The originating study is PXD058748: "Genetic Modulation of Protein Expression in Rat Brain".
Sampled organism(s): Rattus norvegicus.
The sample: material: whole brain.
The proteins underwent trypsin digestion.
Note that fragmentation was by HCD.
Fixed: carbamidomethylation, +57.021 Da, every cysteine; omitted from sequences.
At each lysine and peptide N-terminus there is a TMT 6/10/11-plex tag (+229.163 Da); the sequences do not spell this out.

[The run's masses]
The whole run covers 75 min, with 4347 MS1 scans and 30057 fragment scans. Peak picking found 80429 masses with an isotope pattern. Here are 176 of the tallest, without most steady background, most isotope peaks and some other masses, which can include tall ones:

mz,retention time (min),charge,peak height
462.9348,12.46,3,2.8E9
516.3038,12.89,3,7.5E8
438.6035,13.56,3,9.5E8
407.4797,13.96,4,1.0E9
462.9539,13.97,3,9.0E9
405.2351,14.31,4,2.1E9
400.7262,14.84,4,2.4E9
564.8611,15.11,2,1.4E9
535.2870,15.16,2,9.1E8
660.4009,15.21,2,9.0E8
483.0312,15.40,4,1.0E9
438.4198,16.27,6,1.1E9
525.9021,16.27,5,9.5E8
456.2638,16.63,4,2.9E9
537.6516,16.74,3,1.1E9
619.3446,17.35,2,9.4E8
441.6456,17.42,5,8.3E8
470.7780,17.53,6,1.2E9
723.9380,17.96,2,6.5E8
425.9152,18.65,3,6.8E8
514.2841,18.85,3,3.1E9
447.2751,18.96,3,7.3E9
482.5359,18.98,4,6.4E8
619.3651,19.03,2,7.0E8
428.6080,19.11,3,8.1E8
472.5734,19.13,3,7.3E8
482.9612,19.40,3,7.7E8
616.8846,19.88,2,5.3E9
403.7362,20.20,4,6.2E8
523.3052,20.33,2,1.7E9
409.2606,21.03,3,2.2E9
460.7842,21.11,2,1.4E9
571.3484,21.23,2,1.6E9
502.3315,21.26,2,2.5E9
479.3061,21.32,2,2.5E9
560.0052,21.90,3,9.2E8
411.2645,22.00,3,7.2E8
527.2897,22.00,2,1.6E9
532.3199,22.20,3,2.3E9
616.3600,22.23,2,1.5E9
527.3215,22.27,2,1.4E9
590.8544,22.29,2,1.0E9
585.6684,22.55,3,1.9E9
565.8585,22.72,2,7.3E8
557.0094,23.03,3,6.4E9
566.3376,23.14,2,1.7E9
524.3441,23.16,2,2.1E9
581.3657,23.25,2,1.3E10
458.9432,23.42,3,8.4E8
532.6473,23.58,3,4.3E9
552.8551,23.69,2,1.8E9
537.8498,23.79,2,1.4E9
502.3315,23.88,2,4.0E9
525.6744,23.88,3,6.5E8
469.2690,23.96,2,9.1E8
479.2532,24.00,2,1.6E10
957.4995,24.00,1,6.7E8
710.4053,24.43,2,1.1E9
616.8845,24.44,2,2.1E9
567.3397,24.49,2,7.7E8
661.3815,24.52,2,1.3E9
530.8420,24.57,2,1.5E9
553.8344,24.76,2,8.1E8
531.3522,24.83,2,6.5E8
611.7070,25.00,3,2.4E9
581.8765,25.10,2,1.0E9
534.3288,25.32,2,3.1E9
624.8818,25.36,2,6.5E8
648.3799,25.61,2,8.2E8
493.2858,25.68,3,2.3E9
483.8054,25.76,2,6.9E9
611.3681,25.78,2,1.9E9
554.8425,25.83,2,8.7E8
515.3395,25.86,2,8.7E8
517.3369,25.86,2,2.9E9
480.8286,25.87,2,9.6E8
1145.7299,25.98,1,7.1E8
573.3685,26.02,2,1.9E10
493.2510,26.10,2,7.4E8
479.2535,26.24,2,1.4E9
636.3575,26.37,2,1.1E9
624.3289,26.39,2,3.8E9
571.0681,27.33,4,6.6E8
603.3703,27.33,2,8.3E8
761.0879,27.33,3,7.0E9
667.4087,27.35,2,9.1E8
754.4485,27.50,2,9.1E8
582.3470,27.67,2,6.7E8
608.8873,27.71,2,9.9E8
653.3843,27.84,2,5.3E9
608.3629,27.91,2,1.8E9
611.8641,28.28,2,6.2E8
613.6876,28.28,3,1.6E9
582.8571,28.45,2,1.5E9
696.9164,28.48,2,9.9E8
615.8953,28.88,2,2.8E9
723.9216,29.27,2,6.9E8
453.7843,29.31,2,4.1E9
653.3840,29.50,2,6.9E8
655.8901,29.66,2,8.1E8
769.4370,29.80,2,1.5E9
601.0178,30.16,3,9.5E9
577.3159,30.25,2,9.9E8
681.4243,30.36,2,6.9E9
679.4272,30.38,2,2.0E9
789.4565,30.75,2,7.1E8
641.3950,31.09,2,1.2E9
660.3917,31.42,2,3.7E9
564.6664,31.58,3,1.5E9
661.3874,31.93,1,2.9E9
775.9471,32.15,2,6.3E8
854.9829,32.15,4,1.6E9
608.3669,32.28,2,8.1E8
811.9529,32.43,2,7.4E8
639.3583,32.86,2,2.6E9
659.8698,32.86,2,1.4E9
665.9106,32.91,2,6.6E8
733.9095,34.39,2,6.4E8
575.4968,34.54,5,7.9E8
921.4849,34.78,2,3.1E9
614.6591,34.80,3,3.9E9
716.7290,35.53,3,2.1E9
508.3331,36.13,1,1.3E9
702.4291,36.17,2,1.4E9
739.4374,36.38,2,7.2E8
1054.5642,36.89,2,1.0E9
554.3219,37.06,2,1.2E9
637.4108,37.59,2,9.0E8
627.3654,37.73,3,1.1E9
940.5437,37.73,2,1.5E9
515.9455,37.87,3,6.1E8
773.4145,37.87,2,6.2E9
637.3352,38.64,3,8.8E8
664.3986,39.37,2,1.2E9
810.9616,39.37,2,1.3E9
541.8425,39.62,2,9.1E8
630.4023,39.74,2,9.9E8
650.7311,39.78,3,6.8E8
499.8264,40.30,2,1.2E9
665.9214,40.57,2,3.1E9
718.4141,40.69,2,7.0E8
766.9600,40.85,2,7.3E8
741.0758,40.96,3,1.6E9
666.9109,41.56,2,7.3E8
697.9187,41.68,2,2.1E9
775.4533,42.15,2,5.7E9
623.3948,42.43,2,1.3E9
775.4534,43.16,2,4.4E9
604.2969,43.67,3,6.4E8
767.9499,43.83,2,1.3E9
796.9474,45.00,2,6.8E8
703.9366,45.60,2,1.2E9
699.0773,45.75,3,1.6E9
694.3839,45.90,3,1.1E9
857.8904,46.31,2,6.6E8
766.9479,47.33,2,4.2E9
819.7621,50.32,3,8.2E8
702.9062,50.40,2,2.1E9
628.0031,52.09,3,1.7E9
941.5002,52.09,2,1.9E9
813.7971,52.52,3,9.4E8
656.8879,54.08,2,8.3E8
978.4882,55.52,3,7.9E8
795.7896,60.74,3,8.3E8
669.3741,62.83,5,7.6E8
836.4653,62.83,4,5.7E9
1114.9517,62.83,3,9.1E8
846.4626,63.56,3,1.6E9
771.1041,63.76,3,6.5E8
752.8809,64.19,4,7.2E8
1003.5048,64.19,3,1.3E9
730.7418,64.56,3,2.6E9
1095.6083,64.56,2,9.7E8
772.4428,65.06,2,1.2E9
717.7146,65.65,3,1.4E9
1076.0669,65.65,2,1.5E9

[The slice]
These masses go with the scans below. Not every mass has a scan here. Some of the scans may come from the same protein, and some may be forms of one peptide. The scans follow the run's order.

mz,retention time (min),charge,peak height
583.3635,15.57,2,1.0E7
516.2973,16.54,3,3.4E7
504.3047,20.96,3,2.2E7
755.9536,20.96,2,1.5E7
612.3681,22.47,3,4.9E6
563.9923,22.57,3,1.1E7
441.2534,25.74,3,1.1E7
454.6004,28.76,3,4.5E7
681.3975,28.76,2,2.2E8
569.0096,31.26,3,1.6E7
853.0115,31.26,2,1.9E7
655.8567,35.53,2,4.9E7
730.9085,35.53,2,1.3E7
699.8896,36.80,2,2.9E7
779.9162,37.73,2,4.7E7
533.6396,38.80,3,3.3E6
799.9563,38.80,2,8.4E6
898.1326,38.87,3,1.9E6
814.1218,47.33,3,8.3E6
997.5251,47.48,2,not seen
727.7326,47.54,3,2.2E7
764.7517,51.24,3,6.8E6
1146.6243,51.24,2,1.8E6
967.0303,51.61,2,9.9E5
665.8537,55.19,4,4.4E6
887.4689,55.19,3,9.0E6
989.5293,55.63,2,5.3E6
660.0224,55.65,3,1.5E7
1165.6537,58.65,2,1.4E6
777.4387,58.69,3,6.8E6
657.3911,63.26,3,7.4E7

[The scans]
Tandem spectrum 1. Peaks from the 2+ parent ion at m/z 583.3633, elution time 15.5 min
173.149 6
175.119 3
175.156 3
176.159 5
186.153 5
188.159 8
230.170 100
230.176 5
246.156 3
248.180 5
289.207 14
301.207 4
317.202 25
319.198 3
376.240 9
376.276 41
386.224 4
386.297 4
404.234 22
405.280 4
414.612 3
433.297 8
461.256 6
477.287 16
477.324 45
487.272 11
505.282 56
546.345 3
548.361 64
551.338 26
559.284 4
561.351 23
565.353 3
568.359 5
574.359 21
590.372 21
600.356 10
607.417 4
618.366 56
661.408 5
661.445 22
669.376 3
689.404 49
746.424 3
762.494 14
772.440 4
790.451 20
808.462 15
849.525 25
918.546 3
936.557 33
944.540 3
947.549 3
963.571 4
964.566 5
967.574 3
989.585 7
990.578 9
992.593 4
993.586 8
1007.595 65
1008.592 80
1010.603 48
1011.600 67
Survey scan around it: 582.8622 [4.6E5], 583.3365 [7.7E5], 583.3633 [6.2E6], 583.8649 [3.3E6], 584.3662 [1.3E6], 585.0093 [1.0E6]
Putative peptide: SSTIATK
Confidence: near certain, 99%
Source protein: Tenascin (Tnc, B2LYI9)
Peak annotations: 230.170 cleaved tag, 289.207 a1, 317.202 b1, 376.240 a2, 376.276 y1, 386.224 b2-H2O, 404.234 b2, 477.287 a3, 477.324 y2, 487.272 b3-H2O, 505.282 b3, 548.361 y3, 574.359 precursor-H2O(2+), 590.372 a4, 600.356 b4-H2O, 618.366 b4, 661.408 a5, 661.445 y4, 689.404 b5, 762.494 y5, 772.440 b6-H2O, 790.451 b6, 849.525 y6

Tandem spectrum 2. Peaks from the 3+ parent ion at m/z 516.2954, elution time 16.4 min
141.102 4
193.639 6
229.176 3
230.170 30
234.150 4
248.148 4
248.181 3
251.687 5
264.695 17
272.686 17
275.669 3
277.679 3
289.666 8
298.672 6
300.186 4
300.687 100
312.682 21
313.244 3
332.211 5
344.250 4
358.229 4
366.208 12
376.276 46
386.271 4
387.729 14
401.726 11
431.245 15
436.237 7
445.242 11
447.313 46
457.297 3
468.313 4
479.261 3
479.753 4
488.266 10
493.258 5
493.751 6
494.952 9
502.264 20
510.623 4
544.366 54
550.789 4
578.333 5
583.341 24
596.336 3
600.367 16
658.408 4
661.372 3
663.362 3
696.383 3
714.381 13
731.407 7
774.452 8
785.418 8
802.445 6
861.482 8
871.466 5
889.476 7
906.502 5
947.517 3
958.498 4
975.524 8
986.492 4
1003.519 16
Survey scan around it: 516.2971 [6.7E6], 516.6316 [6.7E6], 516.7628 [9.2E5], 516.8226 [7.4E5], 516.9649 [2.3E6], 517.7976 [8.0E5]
Putative peptide: RVDMASNPAK
Confidence: near certain, 99%
Source protein: Tenascin (Tnc, B2LYI9)
Peak annotations: 193.639 b1(2+), 230.170 cleaved tag, 272.686 y3(2+), 300.687 b3(2+), 366.208 b4(2+), 376.276 y1, 386.271 b1, 401.726 b5(2+), 436.237 b6-H2O(2+), 445.242 b6(2+), 447.313 y2, 468.313 b2-NH3, 493.258 b7-H2O(2+), 493.751 b7-NH3(2+), 502.264 b7(2+), 510.623 precursor-NH3(3+), 544.366 y3, 550.789 b8(2+), 583.341 b3-NH3, 600.367 b3, 658.408 y4, 714.381 b4-NH3, 731.407 b4, 774.452 a5, 785.418 b5-NH3, 802.445 b5, 861.482 a6, 871.466 b6-H2O, 889.476 b6, 947.517 y7, 975.524 a7, 986.492 b7-NH3, 1003.519 b7

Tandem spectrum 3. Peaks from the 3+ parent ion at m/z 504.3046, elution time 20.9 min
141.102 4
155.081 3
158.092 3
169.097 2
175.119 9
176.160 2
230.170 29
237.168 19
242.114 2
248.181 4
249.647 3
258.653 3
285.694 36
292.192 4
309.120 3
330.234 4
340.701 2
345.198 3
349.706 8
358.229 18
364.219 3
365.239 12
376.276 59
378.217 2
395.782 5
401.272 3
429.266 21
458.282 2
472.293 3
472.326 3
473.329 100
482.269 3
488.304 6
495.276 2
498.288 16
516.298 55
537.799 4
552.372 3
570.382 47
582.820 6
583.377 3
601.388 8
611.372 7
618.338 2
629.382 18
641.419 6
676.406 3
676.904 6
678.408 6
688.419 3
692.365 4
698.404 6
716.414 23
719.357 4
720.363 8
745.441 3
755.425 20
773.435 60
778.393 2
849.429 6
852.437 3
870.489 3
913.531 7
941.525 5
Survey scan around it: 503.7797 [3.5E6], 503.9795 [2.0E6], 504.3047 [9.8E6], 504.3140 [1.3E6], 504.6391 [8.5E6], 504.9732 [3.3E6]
Putative peptide: QASISGPAPPK
Confidence: near certain, 99%
Source protein: Synapsin-1 (Syn1, P09951)
Peak annotations: 141.102 int. PA-CO, 155.081 int. GP, 169.097 int. PA, 230.170 cleaved tag, 237.168 y2(2+), 242.114 int. SGP, 285.694 y3(2+), 330.234 a1, 358.229 b1, 376.276 y1, 401.272 a2, 429.266 b2, 473.329 y2, 488.304 a3, 498.288 b3-H2O, 516.298 b3, 552.372 y3-H2O, 570.382 y3, 601.388 a4, 611.372 b4-H2O, 629.382 b4, 641.419 y4, 688.419 a5, 698.404 b5-H2O, 716.414 b5, 745.441 a6, 755.425 b6-H2O, 773.435 b6, 870.489 b7, 913.531 a8, 941.525 b8

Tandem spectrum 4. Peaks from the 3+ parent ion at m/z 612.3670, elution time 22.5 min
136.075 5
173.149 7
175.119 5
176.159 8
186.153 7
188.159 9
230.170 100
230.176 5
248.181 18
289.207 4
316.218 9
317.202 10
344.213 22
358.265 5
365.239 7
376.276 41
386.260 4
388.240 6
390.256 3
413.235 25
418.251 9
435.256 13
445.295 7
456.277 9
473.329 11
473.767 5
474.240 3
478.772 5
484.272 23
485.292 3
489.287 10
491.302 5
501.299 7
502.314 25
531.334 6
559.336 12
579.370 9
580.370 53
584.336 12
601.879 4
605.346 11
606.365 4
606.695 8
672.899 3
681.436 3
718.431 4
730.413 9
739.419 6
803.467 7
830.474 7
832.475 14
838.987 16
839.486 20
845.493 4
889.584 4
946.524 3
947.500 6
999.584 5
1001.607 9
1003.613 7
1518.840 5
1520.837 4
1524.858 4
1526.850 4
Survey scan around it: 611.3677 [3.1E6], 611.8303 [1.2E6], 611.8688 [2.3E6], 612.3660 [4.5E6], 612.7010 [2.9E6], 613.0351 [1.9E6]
Putative peptide: STIKDNINDK
Confidence: near certain, 99%
Source protein: Similar to UV radiation resistance associated, isoform CRA_d (Uvrag, A6I6F4)
Peak annotations: 230.170 cleaved tag, 289.207 a1, 317.202 b1, 358.265 y1-H2O, 376.276 y1, 390.256 a2, 418.251 b2, 491.302 y2, 502.314 b5(2+), 531.334 b3, 559.336 b6(2+), 605.346 y3, 606.365 precursor-H2O(3+), 606.695 precursor-NH3(3+), 672.899 b8(2+), 718.431 y4, 730.413 b9(2+), 832.475 y5, 947.500 y6, 1003.613 b5

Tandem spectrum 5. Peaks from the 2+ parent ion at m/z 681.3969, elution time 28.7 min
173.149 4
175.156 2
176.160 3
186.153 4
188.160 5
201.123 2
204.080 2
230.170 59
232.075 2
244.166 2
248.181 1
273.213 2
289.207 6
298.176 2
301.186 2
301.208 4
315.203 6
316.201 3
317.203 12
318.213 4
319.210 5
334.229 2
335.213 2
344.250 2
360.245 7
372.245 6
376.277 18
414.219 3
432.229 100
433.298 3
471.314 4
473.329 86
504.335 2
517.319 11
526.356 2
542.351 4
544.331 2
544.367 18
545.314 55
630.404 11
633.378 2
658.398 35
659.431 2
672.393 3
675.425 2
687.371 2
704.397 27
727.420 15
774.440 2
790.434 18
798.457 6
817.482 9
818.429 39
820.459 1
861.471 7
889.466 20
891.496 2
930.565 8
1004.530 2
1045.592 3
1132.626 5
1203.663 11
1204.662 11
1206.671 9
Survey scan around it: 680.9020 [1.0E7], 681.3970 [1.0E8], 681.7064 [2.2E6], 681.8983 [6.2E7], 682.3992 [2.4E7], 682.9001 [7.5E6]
Putative peptide: SDLICAPK
Confidence: near certain, 99%
Source protein: Coronin (Coro1c, A6J220)
Peak annotations: 204.080 int. CA-CO, 230.170 cleaved tag, 232.075 int. CA, 289.207 a1, 317.203 b1, 376.277 y1, 414.219 b2-H2O, 432.229 b2, 473.329 y2, 517.319 a3, 526.356 y3-H2O, 544.367 y3, 545.314 b3, 630.404 a4, 658.398 b4, 672.393 precursor-H2O(2+), 687.371 y4-NH3, 704.397 y4, 790.434 a5, 817.482 y5, 818.429 b5, 861.471 a6, 889.466 b6, 930.565 y6, 1045.592 y7

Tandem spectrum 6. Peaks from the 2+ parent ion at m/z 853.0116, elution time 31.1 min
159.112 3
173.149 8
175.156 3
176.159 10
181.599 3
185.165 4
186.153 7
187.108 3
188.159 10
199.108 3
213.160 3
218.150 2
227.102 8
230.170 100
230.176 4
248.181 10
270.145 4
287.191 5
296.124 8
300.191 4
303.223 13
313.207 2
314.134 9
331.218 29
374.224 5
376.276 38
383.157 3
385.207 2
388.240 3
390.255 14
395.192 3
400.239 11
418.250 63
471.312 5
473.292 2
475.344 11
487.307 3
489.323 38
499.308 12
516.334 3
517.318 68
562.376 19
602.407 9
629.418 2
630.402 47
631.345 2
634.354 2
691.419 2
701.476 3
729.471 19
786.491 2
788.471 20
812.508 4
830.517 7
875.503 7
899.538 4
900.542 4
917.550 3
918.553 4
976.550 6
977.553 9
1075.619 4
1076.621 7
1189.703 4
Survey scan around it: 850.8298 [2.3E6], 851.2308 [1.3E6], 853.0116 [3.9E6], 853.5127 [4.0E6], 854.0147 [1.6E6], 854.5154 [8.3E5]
Putative peptide: TSVIVTSPESVK
Confidence: near certain, 99%
Source protein: Cytochrome P450, family 46, subfamily a, polypeptide 1 (Cyp46a1, A0ABK0LFA2)
Peak annotations: 159.112 int. SV-CO, 185.165 int. VI-CO, 187.108 int. SV, 199.108 int. PE-CO, 213.160 int. VI, 227.102 int. PE, 230.170 cleaved tag, 296.124 int. SPE-H2O, 300.191 int. SVI, 303.223 a1, 314.134 int. SPE, 331.218 b1, 376.276 y1, 385.207 int. VTSP, 390.255 a2, 400.239 b2-H2O, 418.250 b2, 475.344 y2, 489.323 a3, 499.308 b3-H2O, 517.318 b3, 562.376 y3, 602.407 a4, 630.402 b4, 691.419 y4, 701.476 a5, 729.471 b5, 788.471 y5, 812.508 b6-H2O, 830.517 b6, 875.503 y6, 899.538 b7-H2O, 917.550 b7, 918.553 b7 iso1, 976.550 y7, 1075.619 y8

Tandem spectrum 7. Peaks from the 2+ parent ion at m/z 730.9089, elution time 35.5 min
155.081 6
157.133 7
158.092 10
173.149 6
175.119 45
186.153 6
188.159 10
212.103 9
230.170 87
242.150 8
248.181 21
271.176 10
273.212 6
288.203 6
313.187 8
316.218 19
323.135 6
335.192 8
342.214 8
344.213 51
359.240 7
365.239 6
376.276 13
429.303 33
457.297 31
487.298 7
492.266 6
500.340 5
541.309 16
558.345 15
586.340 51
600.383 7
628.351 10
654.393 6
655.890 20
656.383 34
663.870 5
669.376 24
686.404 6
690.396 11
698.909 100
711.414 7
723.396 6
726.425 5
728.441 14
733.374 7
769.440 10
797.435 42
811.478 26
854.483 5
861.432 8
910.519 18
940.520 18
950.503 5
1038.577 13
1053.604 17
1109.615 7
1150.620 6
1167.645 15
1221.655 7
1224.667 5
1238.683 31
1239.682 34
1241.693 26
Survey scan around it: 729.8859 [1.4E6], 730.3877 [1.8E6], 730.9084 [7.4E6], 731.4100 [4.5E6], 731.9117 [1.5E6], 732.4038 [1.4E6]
Putative peptide: NIEM[Oxidation]QLQAIR
Confidence: near certain, 99%
Source protein: Cilia- and flagella-associated protein 36 (Cfap36, Q4V8E4)
Peak annotations: 158.092 y1-NH3, 175.119 y1, 230.170 cleaved tag, 271.176 y2-NH3, 288.203 y2, 313.187 int. LQA, 316.218 a1, 342.214 y3-NH3, 344.213 b1, 359.240 y3, 429.303 a2, 457.297 b2, 487.298 y4, 558.345 a3, 586.340 b3, 600.383 y5, 669.376 b4-CH4SO, 698.909 precursor-CH4SO(2+), 711.414 y6-NH3, 728.441 y6, 733.374 b4, 797.435 b5-CH4SO, 811.478 y7-CH4SO, 861.432 b5, 910.519 b6-CH4SO, 940.520 y8-CH4SO, 1038.577 b7-CH4SO, 1053.604 y9-CH4SO, 1109.615 b8-CH4SO

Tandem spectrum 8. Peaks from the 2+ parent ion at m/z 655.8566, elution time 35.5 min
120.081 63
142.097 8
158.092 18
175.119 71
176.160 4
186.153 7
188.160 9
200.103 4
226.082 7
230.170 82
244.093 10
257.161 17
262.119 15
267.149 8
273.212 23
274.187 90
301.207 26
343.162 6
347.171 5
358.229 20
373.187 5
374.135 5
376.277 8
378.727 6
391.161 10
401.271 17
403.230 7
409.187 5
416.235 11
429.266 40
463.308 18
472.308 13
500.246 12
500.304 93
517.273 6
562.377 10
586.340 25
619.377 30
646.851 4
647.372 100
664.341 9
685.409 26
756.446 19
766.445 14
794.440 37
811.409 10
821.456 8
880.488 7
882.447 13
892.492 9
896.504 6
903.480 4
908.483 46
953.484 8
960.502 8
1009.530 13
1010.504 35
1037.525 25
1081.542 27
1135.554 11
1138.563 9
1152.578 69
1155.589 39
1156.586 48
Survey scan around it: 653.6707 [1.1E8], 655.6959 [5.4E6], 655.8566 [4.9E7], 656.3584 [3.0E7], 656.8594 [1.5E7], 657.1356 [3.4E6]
Putative peptide: AGAAFFNEVR
Confidence: near certain, 99%
Source protein: Iron-sulfur clusters transporter ABCB7, mitochondrial (Abcb7, Q704E8)
Peak annotations: 120.081 imm F, 158.092 y1-NH3, 175.119 y1, 200.103 int. GAA, 226.082 int. NE-H2O, 230.170 cleaved tag, 244.093 int. NE, 257.161 y2-NH3, 262.119 int. FN, 273.212 a1, 274.187 y2, 301.207 b1, 343.162 int. NEV, 347.171 int. GAAF, 358.229 b2, 391.161 int. FNE, 401.271 a3, 403.230 y3, 409.187 int. FFN, 429.266 b3, 472.308 a4, 500.246 y4-NH3, 500.304 b4, 517.273 y4, 619.377 a5, 646.851 precursor-H2O(2+), 647.372 b5, 664.341 y5, 766.445 a6, 794.440 b6, 811.409 y6, 880.488 a7, 882.447 y7, 908.483 b7, 953.484 y8, 1009.530 a8, 1010.504 y9, 1037.525 b8
Further peaks fit a co-eluting peptide: ADIGVAM[Oxidation]GIAGSDVSK [z=3] - 376.277 y1, 416.235 b2, 463.308 y2, 562.377 y3, 586.340 b4, 685.409 b5, 756.446 b6, 821.456 y6, 892.492 y7, 903.480 b7, 960.502 b8

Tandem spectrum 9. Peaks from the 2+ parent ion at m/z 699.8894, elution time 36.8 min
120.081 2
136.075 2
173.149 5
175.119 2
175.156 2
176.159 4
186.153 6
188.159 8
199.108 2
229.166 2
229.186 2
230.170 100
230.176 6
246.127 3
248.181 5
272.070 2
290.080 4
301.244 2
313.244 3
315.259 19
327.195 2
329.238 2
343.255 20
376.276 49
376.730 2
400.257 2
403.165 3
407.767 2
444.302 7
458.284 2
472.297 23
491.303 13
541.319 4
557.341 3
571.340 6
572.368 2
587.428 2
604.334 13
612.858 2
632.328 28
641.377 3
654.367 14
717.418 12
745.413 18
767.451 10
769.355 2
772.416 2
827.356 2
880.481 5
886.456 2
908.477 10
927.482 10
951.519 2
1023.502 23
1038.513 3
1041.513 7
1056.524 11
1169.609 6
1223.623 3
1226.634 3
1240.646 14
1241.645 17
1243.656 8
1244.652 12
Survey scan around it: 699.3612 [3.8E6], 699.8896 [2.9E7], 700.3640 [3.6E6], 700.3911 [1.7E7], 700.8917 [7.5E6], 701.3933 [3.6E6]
Putative peptide: LECLYDK
Confidence: near certain, 99%
Source protein: Protein transport protein Sec31A (Sec31a, Q9Z2Q1)
Peak annotations: 136.075 imm Y, 230.170 cleaved tag, 272.070 int. EC-H2O, 290.080 int. EC, 315.259 a1, 343.255 b1, 376.276 y1, 403.165 int. ECL, 444.302 a2, 472.297 b2, 491.303 y2, 604.334 a3, 632.328 b3, 654.367 y3, 717.418 a4, 745.413 b4, 767.451 y4, 880.481 a5, 908.477 b5, 927.482 y5, 1023.502 b6, 1038.513 y6-H2O, 1056.524 y6

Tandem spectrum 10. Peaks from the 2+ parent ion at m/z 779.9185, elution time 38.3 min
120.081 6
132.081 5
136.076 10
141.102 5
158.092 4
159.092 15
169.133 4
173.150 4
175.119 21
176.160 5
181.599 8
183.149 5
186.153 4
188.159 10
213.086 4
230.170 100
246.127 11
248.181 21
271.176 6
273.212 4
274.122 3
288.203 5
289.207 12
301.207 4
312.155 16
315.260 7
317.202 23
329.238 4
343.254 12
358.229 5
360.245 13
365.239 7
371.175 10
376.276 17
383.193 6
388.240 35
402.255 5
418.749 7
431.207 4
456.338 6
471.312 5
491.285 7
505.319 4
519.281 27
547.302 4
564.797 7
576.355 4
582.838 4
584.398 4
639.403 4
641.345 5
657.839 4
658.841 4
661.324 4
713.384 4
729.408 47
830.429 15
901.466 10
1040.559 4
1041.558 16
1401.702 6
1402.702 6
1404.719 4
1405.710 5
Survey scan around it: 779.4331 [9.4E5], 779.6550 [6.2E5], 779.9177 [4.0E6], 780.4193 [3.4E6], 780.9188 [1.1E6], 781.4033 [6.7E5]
Putative peptide: SAMPVDAPLCLR
Confidence: near certain, 99%
Source protein: Fibromodulin (Fmod, P50609)
Peak annotations: 158.092 y1-NH3, 175.119 y1, 230.170 cleaved tag, 271.176 y2-NH3, 288.203 y2, 289.207 a1, 312.155 int. PVD, 317.202 b1, 360.245 a2, 371.175 int. PLC, 383.193 int. PVDA, 388.240 b2, 431.207 y3-NH3, 491.285 a3, 519.281 b3, 641.345 y5-NH3, 729.408 y6, 830.429 b6, 901.466 b7, 1040.559 y9

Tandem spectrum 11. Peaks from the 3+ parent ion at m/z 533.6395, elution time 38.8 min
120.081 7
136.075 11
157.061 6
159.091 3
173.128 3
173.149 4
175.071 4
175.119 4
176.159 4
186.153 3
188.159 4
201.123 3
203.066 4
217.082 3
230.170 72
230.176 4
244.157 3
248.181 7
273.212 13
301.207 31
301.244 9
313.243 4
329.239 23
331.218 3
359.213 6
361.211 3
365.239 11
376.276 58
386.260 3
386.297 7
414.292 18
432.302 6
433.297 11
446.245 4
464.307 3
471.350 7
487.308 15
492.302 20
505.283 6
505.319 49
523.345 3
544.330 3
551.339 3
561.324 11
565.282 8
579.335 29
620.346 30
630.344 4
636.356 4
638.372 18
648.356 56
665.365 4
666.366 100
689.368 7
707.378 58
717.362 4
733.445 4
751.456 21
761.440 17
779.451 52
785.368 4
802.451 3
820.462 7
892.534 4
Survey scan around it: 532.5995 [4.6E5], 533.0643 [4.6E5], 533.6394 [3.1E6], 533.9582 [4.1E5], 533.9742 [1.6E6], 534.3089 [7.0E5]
Putative peptide: VYSSLLSDEK
Confidence: near certain, 99%
Source protein: Ubiquitin-protein ligase E3A (Ube3a, A0ABK0L068)
Peak annotations: 136.075 imm Y, 157.061 int. SS-H2O, 173.128 int. SL-CO, 175.071 int. SS, 201.123 int. SL, 203.066 int. SD, 230.170 cleaved tag, 244.157 y2-H2O(2+), 301.244 a1, 329.239 b1, 376.276 y1, 464.307 a2, 487.308 y2-H2O, 492.302 b2, 505.319 y2, 551.339 a3, 561.324 b3-H2O, 579.335 b3, 620.346 y3, 638.372 a4, 648.356 b4-H2O, 666.366 b4, 689.368 y4-H2O, 707.378 y4, 751.456 a5, 761.440 b5-H2O, 779.451 b5, 802.451 y5-H2O, 820.462 y5, 892.534 b6

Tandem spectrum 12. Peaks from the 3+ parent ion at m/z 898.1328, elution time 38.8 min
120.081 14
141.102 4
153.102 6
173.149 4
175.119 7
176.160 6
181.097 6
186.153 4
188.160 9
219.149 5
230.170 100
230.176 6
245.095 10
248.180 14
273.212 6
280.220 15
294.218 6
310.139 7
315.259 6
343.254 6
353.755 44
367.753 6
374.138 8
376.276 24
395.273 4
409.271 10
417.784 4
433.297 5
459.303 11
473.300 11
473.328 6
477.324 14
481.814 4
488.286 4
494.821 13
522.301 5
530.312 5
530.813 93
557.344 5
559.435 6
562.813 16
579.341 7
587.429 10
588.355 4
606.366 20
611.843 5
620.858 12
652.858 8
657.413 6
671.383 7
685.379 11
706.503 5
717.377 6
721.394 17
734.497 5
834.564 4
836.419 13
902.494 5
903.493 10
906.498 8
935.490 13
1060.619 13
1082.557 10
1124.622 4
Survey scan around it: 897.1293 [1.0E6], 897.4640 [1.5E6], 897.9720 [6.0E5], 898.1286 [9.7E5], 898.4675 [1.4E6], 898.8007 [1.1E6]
Putative peptide: KFM[Oxidation]QDPM[Oxidation]EIFVDDETK
Confidence: near certain, 99%
Source protein: Spliceosome RNA helicase Ddx39b (Ddx39b, Q63413)
Peak annotations: 120.081 imm F, 230.170 cleaved tag, 294.218 b1(2+), 367.753 b2(2+), 374.138 int. PM[Oxidation]E, 376.276 y1, 477.324 y2, 559.435 a1, 562.813 b5(2+), 587.429 b1, 588.355 y3-H2O, 606.366 y3, 706.503 a2, 721.394 y4, 734.497 b2, 836.419 y5, 935.490 y6, 1060.619 b5-CH4SO, 1082.557 y7, 1124.622 b5

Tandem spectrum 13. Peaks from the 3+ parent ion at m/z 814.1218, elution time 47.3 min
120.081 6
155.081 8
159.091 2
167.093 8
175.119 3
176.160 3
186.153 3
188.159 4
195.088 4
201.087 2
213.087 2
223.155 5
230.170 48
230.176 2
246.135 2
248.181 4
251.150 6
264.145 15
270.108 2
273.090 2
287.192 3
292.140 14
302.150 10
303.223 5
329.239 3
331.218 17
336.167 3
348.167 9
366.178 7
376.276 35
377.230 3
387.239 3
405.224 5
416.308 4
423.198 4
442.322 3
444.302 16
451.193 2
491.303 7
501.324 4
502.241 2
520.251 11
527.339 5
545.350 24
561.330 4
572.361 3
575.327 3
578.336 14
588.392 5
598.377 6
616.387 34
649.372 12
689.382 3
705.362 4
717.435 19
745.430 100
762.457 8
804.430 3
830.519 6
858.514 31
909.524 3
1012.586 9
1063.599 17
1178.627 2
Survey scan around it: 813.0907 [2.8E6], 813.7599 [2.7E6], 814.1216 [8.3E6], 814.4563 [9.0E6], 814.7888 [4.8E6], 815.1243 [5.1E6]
Putative peptide: TITAEIPGHLDPGFLASDK
Confidence: near certain, 99%
Source protein: Uncharacterized protein RGD1308601_predicted (Ark2n, A6KMV3)
Peak annotations: 120.081 imm F, 155.081 int. PG, 167.093 int. GH-CO, 195.088 int. GH, 201.087 int. AE, 213.087 int. DP, 223.155 int. HL-CO, 230.170 cleaved tag, 251.150 int. HL, 270.108 int. DPG, 292.140 int. PGH, 302.150 int. PGF, 303.223 a1, 331.218 b1, 366.178 int. HLD, 376.276 y1, 405.224 int. IPGH, 416.308 a2, 423.198 int. GHLD, 444.302 b2, 491.303 y2, 520.251 int. PGHLD, 527.339 b3-H2O, 545.350 b3, 575.327 b9(2+), 578.336 y3, 588.392 a4, 598.377 b4-H2O, 616.387 b4, 649.372 y4, 689.382 b11(2+), 717.435 a5, 745.430 b5, 762.457 y5, 830.519 a6, 858.514 b6, 909.524 y6, 1012.586 b8, 1063.599 y8, 1178.627 y9

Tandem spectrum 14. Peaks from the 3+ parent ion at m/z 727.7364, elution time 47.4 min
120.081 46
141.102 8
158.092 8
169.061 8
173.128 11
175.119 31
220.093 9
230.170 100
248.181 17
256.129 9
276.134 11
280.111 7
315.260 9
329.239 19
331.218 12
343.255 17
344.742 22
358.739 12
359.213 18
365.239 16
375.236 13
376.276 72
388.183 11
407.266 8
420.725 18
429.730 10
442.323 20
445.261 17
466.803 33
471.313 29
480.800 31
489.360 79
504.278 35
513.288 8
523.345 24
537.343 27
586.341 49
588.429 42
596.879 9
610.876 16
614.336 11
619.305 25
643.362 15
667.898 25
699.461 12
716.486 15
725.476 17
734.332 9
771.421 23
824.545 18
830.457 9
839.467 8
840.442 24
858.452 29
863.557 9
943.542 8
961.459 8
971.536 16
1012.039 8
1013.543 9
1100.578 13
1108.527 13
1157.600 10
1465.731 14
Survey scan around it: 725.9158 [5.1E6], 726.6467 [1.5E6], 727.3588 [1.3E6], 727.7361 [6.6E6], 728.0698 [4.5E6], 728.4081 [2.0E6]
Putative peptide: EKPFLFNLDDESIR
Confidence: near certain, 99%
Source protein: RCG43087, isoform CRA_a (Plekha2, A6IW22)
Peak annotations: 120.081 imm F, 158.092 y1-NH3, 175.119 y1, 230.170 cleaved tag, 331.218 a1, 358.739 b2(2+), 359.213 b1, 375.236 y3, 407.266 b3(2+), 480.800 b4(2+), 504.278 y4, 537.343 b5(2+), 610.876 b6(2+), 619.305 y5, 667.898 b7(2+), 734.332 y6, 830.457 b10-H2O(2+), 839.467 b10(2+), 961.459 y8, 1108.527 y9, 1465.731 y12

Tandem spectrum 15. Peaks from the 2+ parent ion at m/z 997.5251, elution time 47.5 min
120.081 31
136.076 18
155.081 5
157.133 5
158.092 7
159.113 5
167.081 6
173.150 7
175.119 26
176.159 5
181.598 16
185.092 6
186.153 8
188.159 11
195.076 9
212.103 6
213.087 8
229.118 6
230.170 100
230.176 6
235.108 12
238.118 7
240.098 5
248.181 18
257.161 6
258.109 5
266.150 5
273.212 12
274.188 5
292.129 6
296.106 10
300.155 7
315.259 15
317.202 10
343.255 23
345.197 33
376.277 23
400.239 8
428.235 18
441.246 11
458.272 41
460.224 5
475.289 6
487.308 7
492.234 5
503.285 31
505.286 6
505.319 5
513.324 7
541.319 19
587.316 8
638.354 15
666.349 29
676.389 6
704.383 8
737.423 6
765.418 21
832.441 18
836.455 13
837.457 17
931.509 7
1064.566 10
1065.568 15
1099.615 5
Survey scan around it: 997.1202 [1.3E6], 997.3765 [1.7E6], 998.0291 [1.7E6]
Putative peptide: DM[Oxidation]LYQVLAVEEPSVR
Confidence: very likely, 90%
Source protein: Sepiapterin reductase (Spr, P18297)
Peak annotations: 136.076 imm Y, 158.092 y1-NH3, 175.119 y1, 230.170 cleaved tag, 257.161 y2-NH3, 274.188 y2, 300.155 int. AVE, 317.202 a1, 345.197 b1, 428.235 b2-CH4SO, 441.246 y4-NH3, 458.272 y4, 492.234 b2, 541.319 b3-CH4SO, 587.316 y5, 704.383 b4-CH4SO, 832.441 b5-CH4SO, 931.509 b6-CH4SO

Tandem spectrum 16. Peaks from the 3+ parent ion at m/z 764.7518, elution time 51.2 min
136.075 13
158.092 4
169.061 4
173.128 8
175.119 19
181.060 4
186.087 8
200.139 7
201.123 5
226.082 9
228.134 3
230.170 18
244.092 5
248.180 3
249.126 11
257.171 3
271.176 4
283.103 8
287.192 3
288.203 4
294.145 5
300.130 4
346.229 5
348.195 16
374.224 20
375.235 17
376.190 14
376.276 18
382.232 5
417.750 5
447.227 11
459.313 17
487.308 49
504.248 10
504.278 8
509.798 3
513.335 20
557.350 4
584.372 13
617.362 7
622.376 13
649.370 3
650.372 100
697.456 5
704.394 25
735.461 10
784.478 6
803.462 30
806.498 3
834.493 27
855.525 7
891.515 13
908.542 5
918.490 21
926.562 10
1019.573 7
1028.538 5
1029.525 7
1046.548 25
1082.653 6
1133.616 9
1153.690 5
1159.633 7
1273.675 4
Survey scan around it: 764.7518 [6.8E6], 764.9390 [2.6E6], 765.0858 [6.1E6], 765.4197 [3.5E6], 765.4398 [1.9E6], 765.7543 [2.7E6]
Putative peptide: GSIYLAGQNIQDVSLESLR
Confidence: near certain, 99%
Source protein: Iron-sulfur clusters transporter ABCB7, mitochondrial (Abcb7, Q704E8)
Peak annotations: 136.075 imm Y, 158.092 y1-NH3, 173.128 int. SI-CO, 175.119 y1, 186.087 int. GQ, 200.139 int. NI-CO, 201.123 int. SI, 228.134 int. NI, 230.170 cleaved tag, 244.092 int. QD, 271.176 y2-NH3, 287.192 b1, 288.203 y2, 300.130 int. GQN, 346.229 a2, 348.195 int. YLA, 374.224 b2, 375.235 y3, 459.313 a3, 487.308 b3, 504.278 y4, 617.362 y5, 622.376 a4, 650.372 b4, 704.394 y6, 803.462 y7, 806.498 a6, 834.493 b6, 891.515 b7, 918.490 y8, 1019.573 b8, 1028.538 y9-H2O, 1029.525 y9-NH3, 1046.548 y9, 1133.616 b9, 1159.633 y10, 1273.675 y11

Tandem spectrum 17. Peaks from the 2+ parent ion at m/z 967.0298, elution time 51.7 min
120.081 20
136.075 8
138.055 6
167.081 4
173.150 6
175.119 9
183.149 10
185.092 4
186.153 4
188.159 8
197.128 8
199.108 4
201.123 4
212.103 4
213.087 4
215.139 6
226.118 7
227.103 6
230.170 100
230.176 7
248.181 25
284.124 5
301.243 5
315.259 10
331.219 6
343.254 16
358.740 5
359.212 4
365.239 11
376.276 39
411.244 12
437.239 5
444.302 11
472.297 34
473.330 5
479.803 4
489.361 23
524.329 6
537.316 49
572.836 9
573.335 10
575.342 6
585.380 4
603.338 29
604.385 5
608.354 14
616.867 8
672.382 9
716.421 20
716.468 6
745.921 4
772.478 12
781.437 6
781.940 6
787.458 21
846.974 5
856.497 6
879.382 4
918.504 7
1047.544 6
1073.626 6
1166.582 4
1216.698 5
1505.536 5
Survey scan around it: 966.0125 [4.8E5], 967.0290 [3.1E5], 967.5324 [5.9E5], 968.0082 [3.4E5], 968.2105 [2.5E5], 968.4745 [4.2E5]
Putative peptide: LEMIAMENPADLK
Confidence: near certain, 99%
Source protein: Ubiquitin-protein ligase E3A (Ube3a, A0ABK0L068)
Peak annotations: 230.170 cleaved tag, 284.124 int. PAD, 315.259 a1, 343.254 b1, 376.276 y1, 444.302 a2, 472.297 b2, 489.361 y2, 575.342 a3, 603.338 b3, 604.385 y3, 716.421 b4, 772.478 y5, 787.458 b5, 918.504 b6, 1047.544 b7

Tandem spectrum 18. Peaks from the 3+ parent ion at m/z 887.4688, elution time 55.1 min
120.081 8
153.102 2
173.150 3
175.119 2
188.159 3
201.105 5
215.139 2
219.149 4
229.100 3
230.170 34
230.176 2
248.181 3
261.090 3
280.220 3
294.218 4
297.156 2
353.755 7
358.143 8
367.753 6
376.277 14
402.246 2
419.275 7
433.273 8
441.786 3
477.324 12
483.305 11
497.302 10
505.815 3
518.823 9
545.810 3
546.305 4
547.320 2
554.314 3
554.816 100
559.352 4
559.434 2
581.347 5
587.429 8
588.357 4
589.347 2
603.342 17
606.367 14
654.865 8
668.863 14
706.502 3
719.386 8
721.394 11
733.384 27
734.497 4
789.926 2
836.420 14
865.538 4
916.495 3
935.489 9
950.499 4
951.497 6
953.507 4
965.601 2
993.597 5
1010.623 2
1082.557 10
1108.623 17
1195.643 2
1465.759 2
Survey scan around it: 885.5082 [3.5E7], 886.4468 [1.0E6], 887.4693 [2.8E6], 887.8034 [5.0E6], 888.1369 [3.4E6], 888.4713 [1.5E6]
Against scan 12, this peptide measures about 31.99 Da lighter. Recurring here: that scan's b2(2+), y1, y2, y3, y4, y5, y6 and y7.
Putative peptide: KFMQDPMEIFVDDETK
Confidence: near certain, 99%
Source protein: Spliceosome RNA helicase Ddx39b (Ddx39b, Q63413)
Peak annotations: 120.081 imm F, 201.105 int. PM-CO, 229.100 int. PM, 230.170 cleaved tag, 261.090 int. ME, 294.218 b1(2+), 358.143 int. PME, 367.753 b2(2+), 376.277 y1, 433.273 b3(2+), 477.324 y2, 497.302 b4(2+), 545.810 b5-H2O(2+), 546.305 b5-NH3(2+), 554.816 b5(2+), 559.434 a1, 587.429 b1, 588.357 y3-H2O, 603.342 b6(2+), 606.367 y3, 668.863 b7(2+), 706.502 a2, 721.394 y4, 733.384 b8(2+), 734.497 b2, 789.926 b9(2+), 836.420 y5, 865.538 b3, 935.489 y6, 965.601 a4, 993.597 b4, 1082.557 y7, 1108.623 b5, 1195.643 y8, 1465.759 b8

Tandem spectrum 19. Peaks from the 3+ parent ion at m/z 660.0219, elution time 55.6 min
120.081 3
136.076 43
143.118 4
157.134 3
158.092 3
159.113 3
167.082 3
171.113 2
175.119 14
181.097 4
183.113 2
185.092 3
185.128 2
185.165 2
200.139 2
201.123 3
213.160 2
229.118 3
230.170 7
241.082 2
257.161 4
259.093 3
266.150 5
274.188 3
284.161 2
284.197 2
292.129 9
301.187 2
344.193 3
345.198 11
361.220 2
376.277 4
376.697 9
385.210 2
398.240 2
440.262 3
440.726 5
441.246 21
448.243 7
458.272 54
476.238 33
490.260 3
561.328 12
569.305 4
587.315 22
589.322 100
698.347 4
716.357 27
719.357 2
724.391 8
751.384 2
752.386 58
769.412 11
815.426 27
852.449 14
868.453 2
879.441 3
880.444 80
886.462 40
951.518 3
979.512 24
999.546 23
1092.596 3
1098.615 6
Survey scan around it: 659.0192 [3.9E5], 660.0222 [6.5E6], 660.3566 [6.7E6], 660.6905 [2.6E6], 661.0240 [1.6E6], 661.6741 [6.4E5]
Compared with scan 15, the neutral mass is about 15.99 Da lighter. Recurring here: scan 15's b1, y1, y2, y4 and y5. Shifted by that mass: scan 15's b2 to 476.238.
Putative peptide: DMLYQVLAVEEPSVR
Confidence: near certain, 99%
Source protein: Sepiapterin reductase (Spr, P18297)
Peak annotations: 136.076 imm Y, 143.118 int. AV-CO, 157.134 int. LA-CO, 158.092 y1-NH3, 167.082 int. PS-H2O, 171.113 int. AV, 175.119 y1, 185.092 int. PS, 185.128 int. LA, 185.165 int. VL-CO, 201.123 int. VE-CO, 213.160 int. VL, 229.118 int. VE, 230.170 cleaved tag, 241.082 int. EE-H2O, 257.161 y2-NH3, 259.093 int. EE, 266.150 int. PSV-H2O, 274.188 y2, 284.161 int. PSV, 284.197 int. VLA, 292.129 int. YQ, 344.193 y3-NH3, 345.198 b1, 361.220 y3, 440.262 y4-H2O, 441.246 y4-NH3, 448.243 a2, 458.272 y4, 476.238 b2, 561.328 a3, 569.305 y5-H2O, 587.315 y5, 589.322 b3, 698.347 y6-H2O, 716.357 y6, 724.391 a4, 752.386 b4, 815.426 y7, 852.449 a5, 868.453 y8-H2O, 880.444 b5, 886.462 y8, 951.518 a6, 979.512 b6, 999.546 y9, 1092.596 b7, 1098.615 y10

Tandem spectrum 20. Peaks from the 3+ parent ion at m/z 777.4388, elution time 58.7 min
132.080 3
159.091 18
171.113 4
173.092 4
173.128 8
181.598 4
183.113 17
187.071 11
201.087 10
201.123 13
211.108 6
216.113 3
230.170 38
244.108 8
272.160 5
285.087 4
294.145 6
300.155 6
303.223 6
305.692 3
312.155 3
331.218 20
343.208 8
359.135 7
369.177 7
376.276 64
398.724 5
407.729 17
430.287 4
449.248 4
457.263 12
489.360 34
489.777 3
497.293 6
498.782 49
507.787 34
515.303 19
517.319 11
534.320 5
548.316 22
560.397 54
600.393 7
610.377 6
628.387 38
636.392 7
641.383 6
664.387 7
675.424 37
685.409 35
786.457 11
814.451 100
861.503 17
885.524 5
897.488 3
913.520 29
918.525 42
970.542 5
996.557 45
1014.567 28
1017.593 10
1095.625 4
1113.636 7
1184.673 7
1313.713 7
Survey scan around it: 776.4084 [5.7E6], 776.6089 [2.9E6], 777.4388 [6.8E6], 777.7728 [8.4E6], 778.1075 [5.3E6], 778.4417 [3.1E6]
Putative peptide: TPSLGEVTVAEVGWDALK
Confidence: near certain, 99%
Source protein: Tenascin (Tnc, B2LYI9)
Peak annotations: 159.091 imm W, 171.113 int. LG, 173.092 int. AE-CO, 173.128 int. SL-CO, 183.113 int. SL-H2O, 187.071 int. GE, 201.087 int. AE, 201.123 int. SL, 216.113 int. GW-CO, 230.170 cleaved tag, 244.108 int. GW, 272.160 int. TVA, 300.155 int. LGE, 303.223 a1, 331.218 b1, 359.135 int. GWD, 376.276 y1, 489.360 y2, 497.293 b3-H2O, 515.303 b3, 560.397 y3, 600.393 a4, 610.377 b4-H2O, 628.387 b4, 675.424 y4, 685.409 b5, 786.457 a6, 814.451 b6, 861.503 y5, 885.524 a7, 913.520 b7, 918.525 y6, 996.557 b8-H2O, 1014.567 b8, 1017.593 y7, 1095.625 b9-H2O, 1113.636 b9, 1184.673 b10, 1313.713 b11

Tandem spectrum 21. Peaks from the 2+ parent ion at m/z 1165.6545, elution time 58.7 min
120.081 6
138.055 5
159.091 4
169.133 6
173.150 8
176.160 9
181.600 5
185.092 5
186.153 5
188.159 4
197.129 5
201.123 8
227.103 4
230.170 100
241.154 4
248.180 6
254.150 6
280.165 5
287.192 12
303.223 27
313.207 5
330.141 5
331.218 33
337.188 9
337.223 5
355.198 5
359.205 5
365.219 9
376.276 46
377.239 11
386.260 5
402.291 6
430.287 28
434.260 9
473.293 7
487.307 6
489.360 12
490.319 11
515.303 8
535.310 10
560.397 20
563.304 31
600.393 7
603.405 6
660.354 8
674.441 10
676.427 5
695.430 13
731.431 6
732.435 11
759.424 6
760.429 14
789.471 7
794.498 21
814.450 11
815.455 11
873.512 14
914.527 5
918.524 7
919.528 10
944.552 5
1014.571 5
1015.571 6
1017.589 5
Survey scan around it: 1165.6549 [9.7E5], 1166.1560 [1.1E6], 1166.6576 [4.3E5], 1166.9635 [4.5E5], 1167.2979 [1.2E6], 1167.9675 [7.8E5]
Same neutral mass as scan 20, at another charge and at about the same time. Shared peaks include that scan's b3, b6, b8, y1, y2, y3, y6 and y7.
Putative peptide: TPSLGEVTVAEVGWDALK
Confidence: near certain, 99%
Source protein: Tenascin (Tnc, B2LYI9)
Peak annotations: 159.091 imm W, 230.170 cleaved tag, 303.223 a1, 331.218 b1, 355.198 int. PSLG, 376.276 y1, 487.307 a3, 489.360 y2, 515.303 b3, 560.397 y3, 814.450 b6, 918.524 y6, 1014.571 b8, 1017.589 y7

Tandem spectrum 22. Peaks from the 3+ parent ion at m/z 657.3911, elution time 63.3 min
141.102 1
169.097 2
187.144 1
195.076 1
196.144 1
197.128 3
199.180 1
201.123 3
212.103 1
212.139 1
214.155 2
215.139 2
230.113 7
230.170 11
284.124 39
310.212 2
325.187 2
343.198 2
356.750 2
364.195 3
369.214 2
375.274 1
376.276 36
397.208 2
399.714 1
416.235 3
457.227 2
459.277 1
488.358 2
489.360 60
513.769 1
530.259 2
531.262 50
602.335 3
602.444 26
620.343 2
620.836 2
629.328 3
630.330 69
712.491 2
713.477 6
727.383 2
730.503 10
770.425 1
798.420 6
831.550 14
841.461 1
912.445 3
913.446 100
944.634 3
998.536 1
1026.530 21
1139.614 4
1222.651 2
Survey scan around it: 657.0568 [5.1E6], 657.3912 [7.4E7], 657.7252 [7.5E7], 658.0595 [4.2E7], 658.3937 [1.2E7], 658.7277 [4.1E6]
Putative peptide: GEDVPADILTQILK
Confidence: near certain, 99%
Source protein: Cytochrome P450, family 46, subfamily a, polypeptide 1 (Cyp46a1, A0ABK0LFA2)
Peak annotations: 141.102 int. PA-CO, 169.097 int. PA, 187.144 int. LT-CO, 197.128 int. VP, 212.103 int. TQ-H2O, 215.139 int. LT, 230.113 int. TQ, 230.170 cleaved tag, 284.124 int. PAD, 325.187 int. LTQ-H2O, 343.198 int. LTQ, 376.276 y1, 397.208 int. PADI, 416.235 b2, 489.360 y2, 531.262 b3, 602.335 a4, 602.444 y3, 630.330 b4, 712.491 y4-H2O, 713.477 y4-NH3, 727.383 b5, 730.503 y4, 770.425 a6, 798.420 b6, 831.550 y5, 913.446 b7, 944.634 y6, 998.536 a8, 1026.530 b8, 1139.614 b9, 1222.651 b10-H2O

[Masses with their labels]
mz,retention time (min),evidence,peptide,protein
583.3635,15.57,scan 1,SSTIATK,Tnc
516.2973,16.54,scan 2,RVDMASNPAK,Tnc
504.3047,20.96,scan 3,QASISGPAPPK,Syn1
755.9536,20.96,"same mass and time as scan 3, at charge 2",QASISGPAPPK,Syn1
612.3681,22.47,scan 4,STIKDNINDK,Uvrag
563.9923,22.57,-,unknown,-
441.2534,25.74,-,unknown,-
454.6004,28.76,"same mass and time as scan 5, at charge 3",SDLICAPK,Coro1c
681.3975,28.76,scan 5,SDLICAPK,Coro1c
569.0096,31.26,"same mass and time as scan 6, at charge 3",TSVIVTSPESVK,Cyp46a1
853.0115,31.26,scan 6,TSVIVTSPESVK,Cyp46a1
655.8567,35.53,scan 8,AGAAFFNEVR,Abcb7
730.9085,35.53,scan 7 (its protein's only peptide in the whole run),NIEM[Oxidation]QLQAIR,Cfap36 (rests on one peptide)
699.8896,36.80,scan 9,LECLYDK,Sec31a
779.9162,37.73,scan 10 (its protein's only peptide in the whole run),SAMPVDAPLCLR,Fmod (rests on one peptide)
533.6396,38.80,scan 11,VYSSLLSDEK,Ube3a
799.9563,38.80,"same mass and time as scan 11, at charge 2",VYSSLLSDEK,Ube3a
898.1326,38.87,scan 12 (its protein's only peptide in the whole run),KFM[Oxidation]QDPM[Oxidation]EIFVDDETK,Ddx39b (rests on one peptide)
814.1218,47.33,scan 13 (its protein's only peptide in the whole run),TITAEIPGHLDPGFLASDK,Ark2n (rests on one peptide)
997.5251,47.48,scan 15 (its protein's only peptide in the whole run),DM[Oxidation]LYQVLAVEEPSVR,Spr (rests on one peptide)
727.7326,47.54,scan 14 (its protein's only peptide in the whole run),EKPFLFNLDDESIR,Plekha2 (rests on one peptide)
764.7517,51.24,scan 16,GSIYLAGQNIQDVSLESLR,Abcb7
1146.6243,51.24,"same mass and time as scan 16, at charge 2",GSIYLAGQNIQDVSLESLR,Abcb7
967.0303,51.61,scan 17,LEMIAMENPADLK,Ube3a
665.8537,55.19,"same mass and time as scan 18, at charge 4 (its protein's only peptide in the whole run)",KFMQDPMEIFVDDETK,Ddx39b (rests on one peptide)
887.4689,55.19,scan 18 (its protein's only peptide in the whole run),KFMQDPMEIFVDDETK,Ddx39b (rests on one peptide)
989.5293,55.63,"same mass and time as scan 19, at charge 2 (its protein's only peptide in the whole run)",DMLYQVLAVEEPSVR,Spr (rests on one peptide)
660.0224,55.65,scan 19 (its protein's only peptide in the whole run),DMLYQVLAVEEPSVR,Spr (rests on one peptide)
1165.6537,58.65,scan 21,TPSLGEVTVAEVGWDALK,Tnc
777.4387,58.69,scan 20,TPSLGEVTVAEVGWDALK,Tnc
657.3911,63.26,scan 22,GEDVPADILTQILK,Cyp46a1

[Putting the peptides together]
- Scans 1, 2, 20 and 21: 3 peptides of Tenascin (Tnc, B2LYI9). These scans cover residues 877-886, 1165-1182 and 1694-1700 of its 2019 residues.
- Scans 6 and 22: 2 peptides of Cytochrome P450, family 46, subfamily a, polypeptide 1 (Cyp46a1, A0ABK0LFA2). These scans cover residues 83-94 and 268-281 of its 507 residues.
- Scans 8 and 16: 2 peptides of Iron-sulfur clusters transporter ABCB7, mitochondrial (Abcb7, Q704E8). These scans cover residues 201-210 and 527-545 of its 752 residues.
- Scans 11 and 17: 2 peptides of Ubiquitin-protein ligase E3A (Ube3a, A0ABK0L068). These scans cover residues 235-244 and 533-545 of its 868 residues.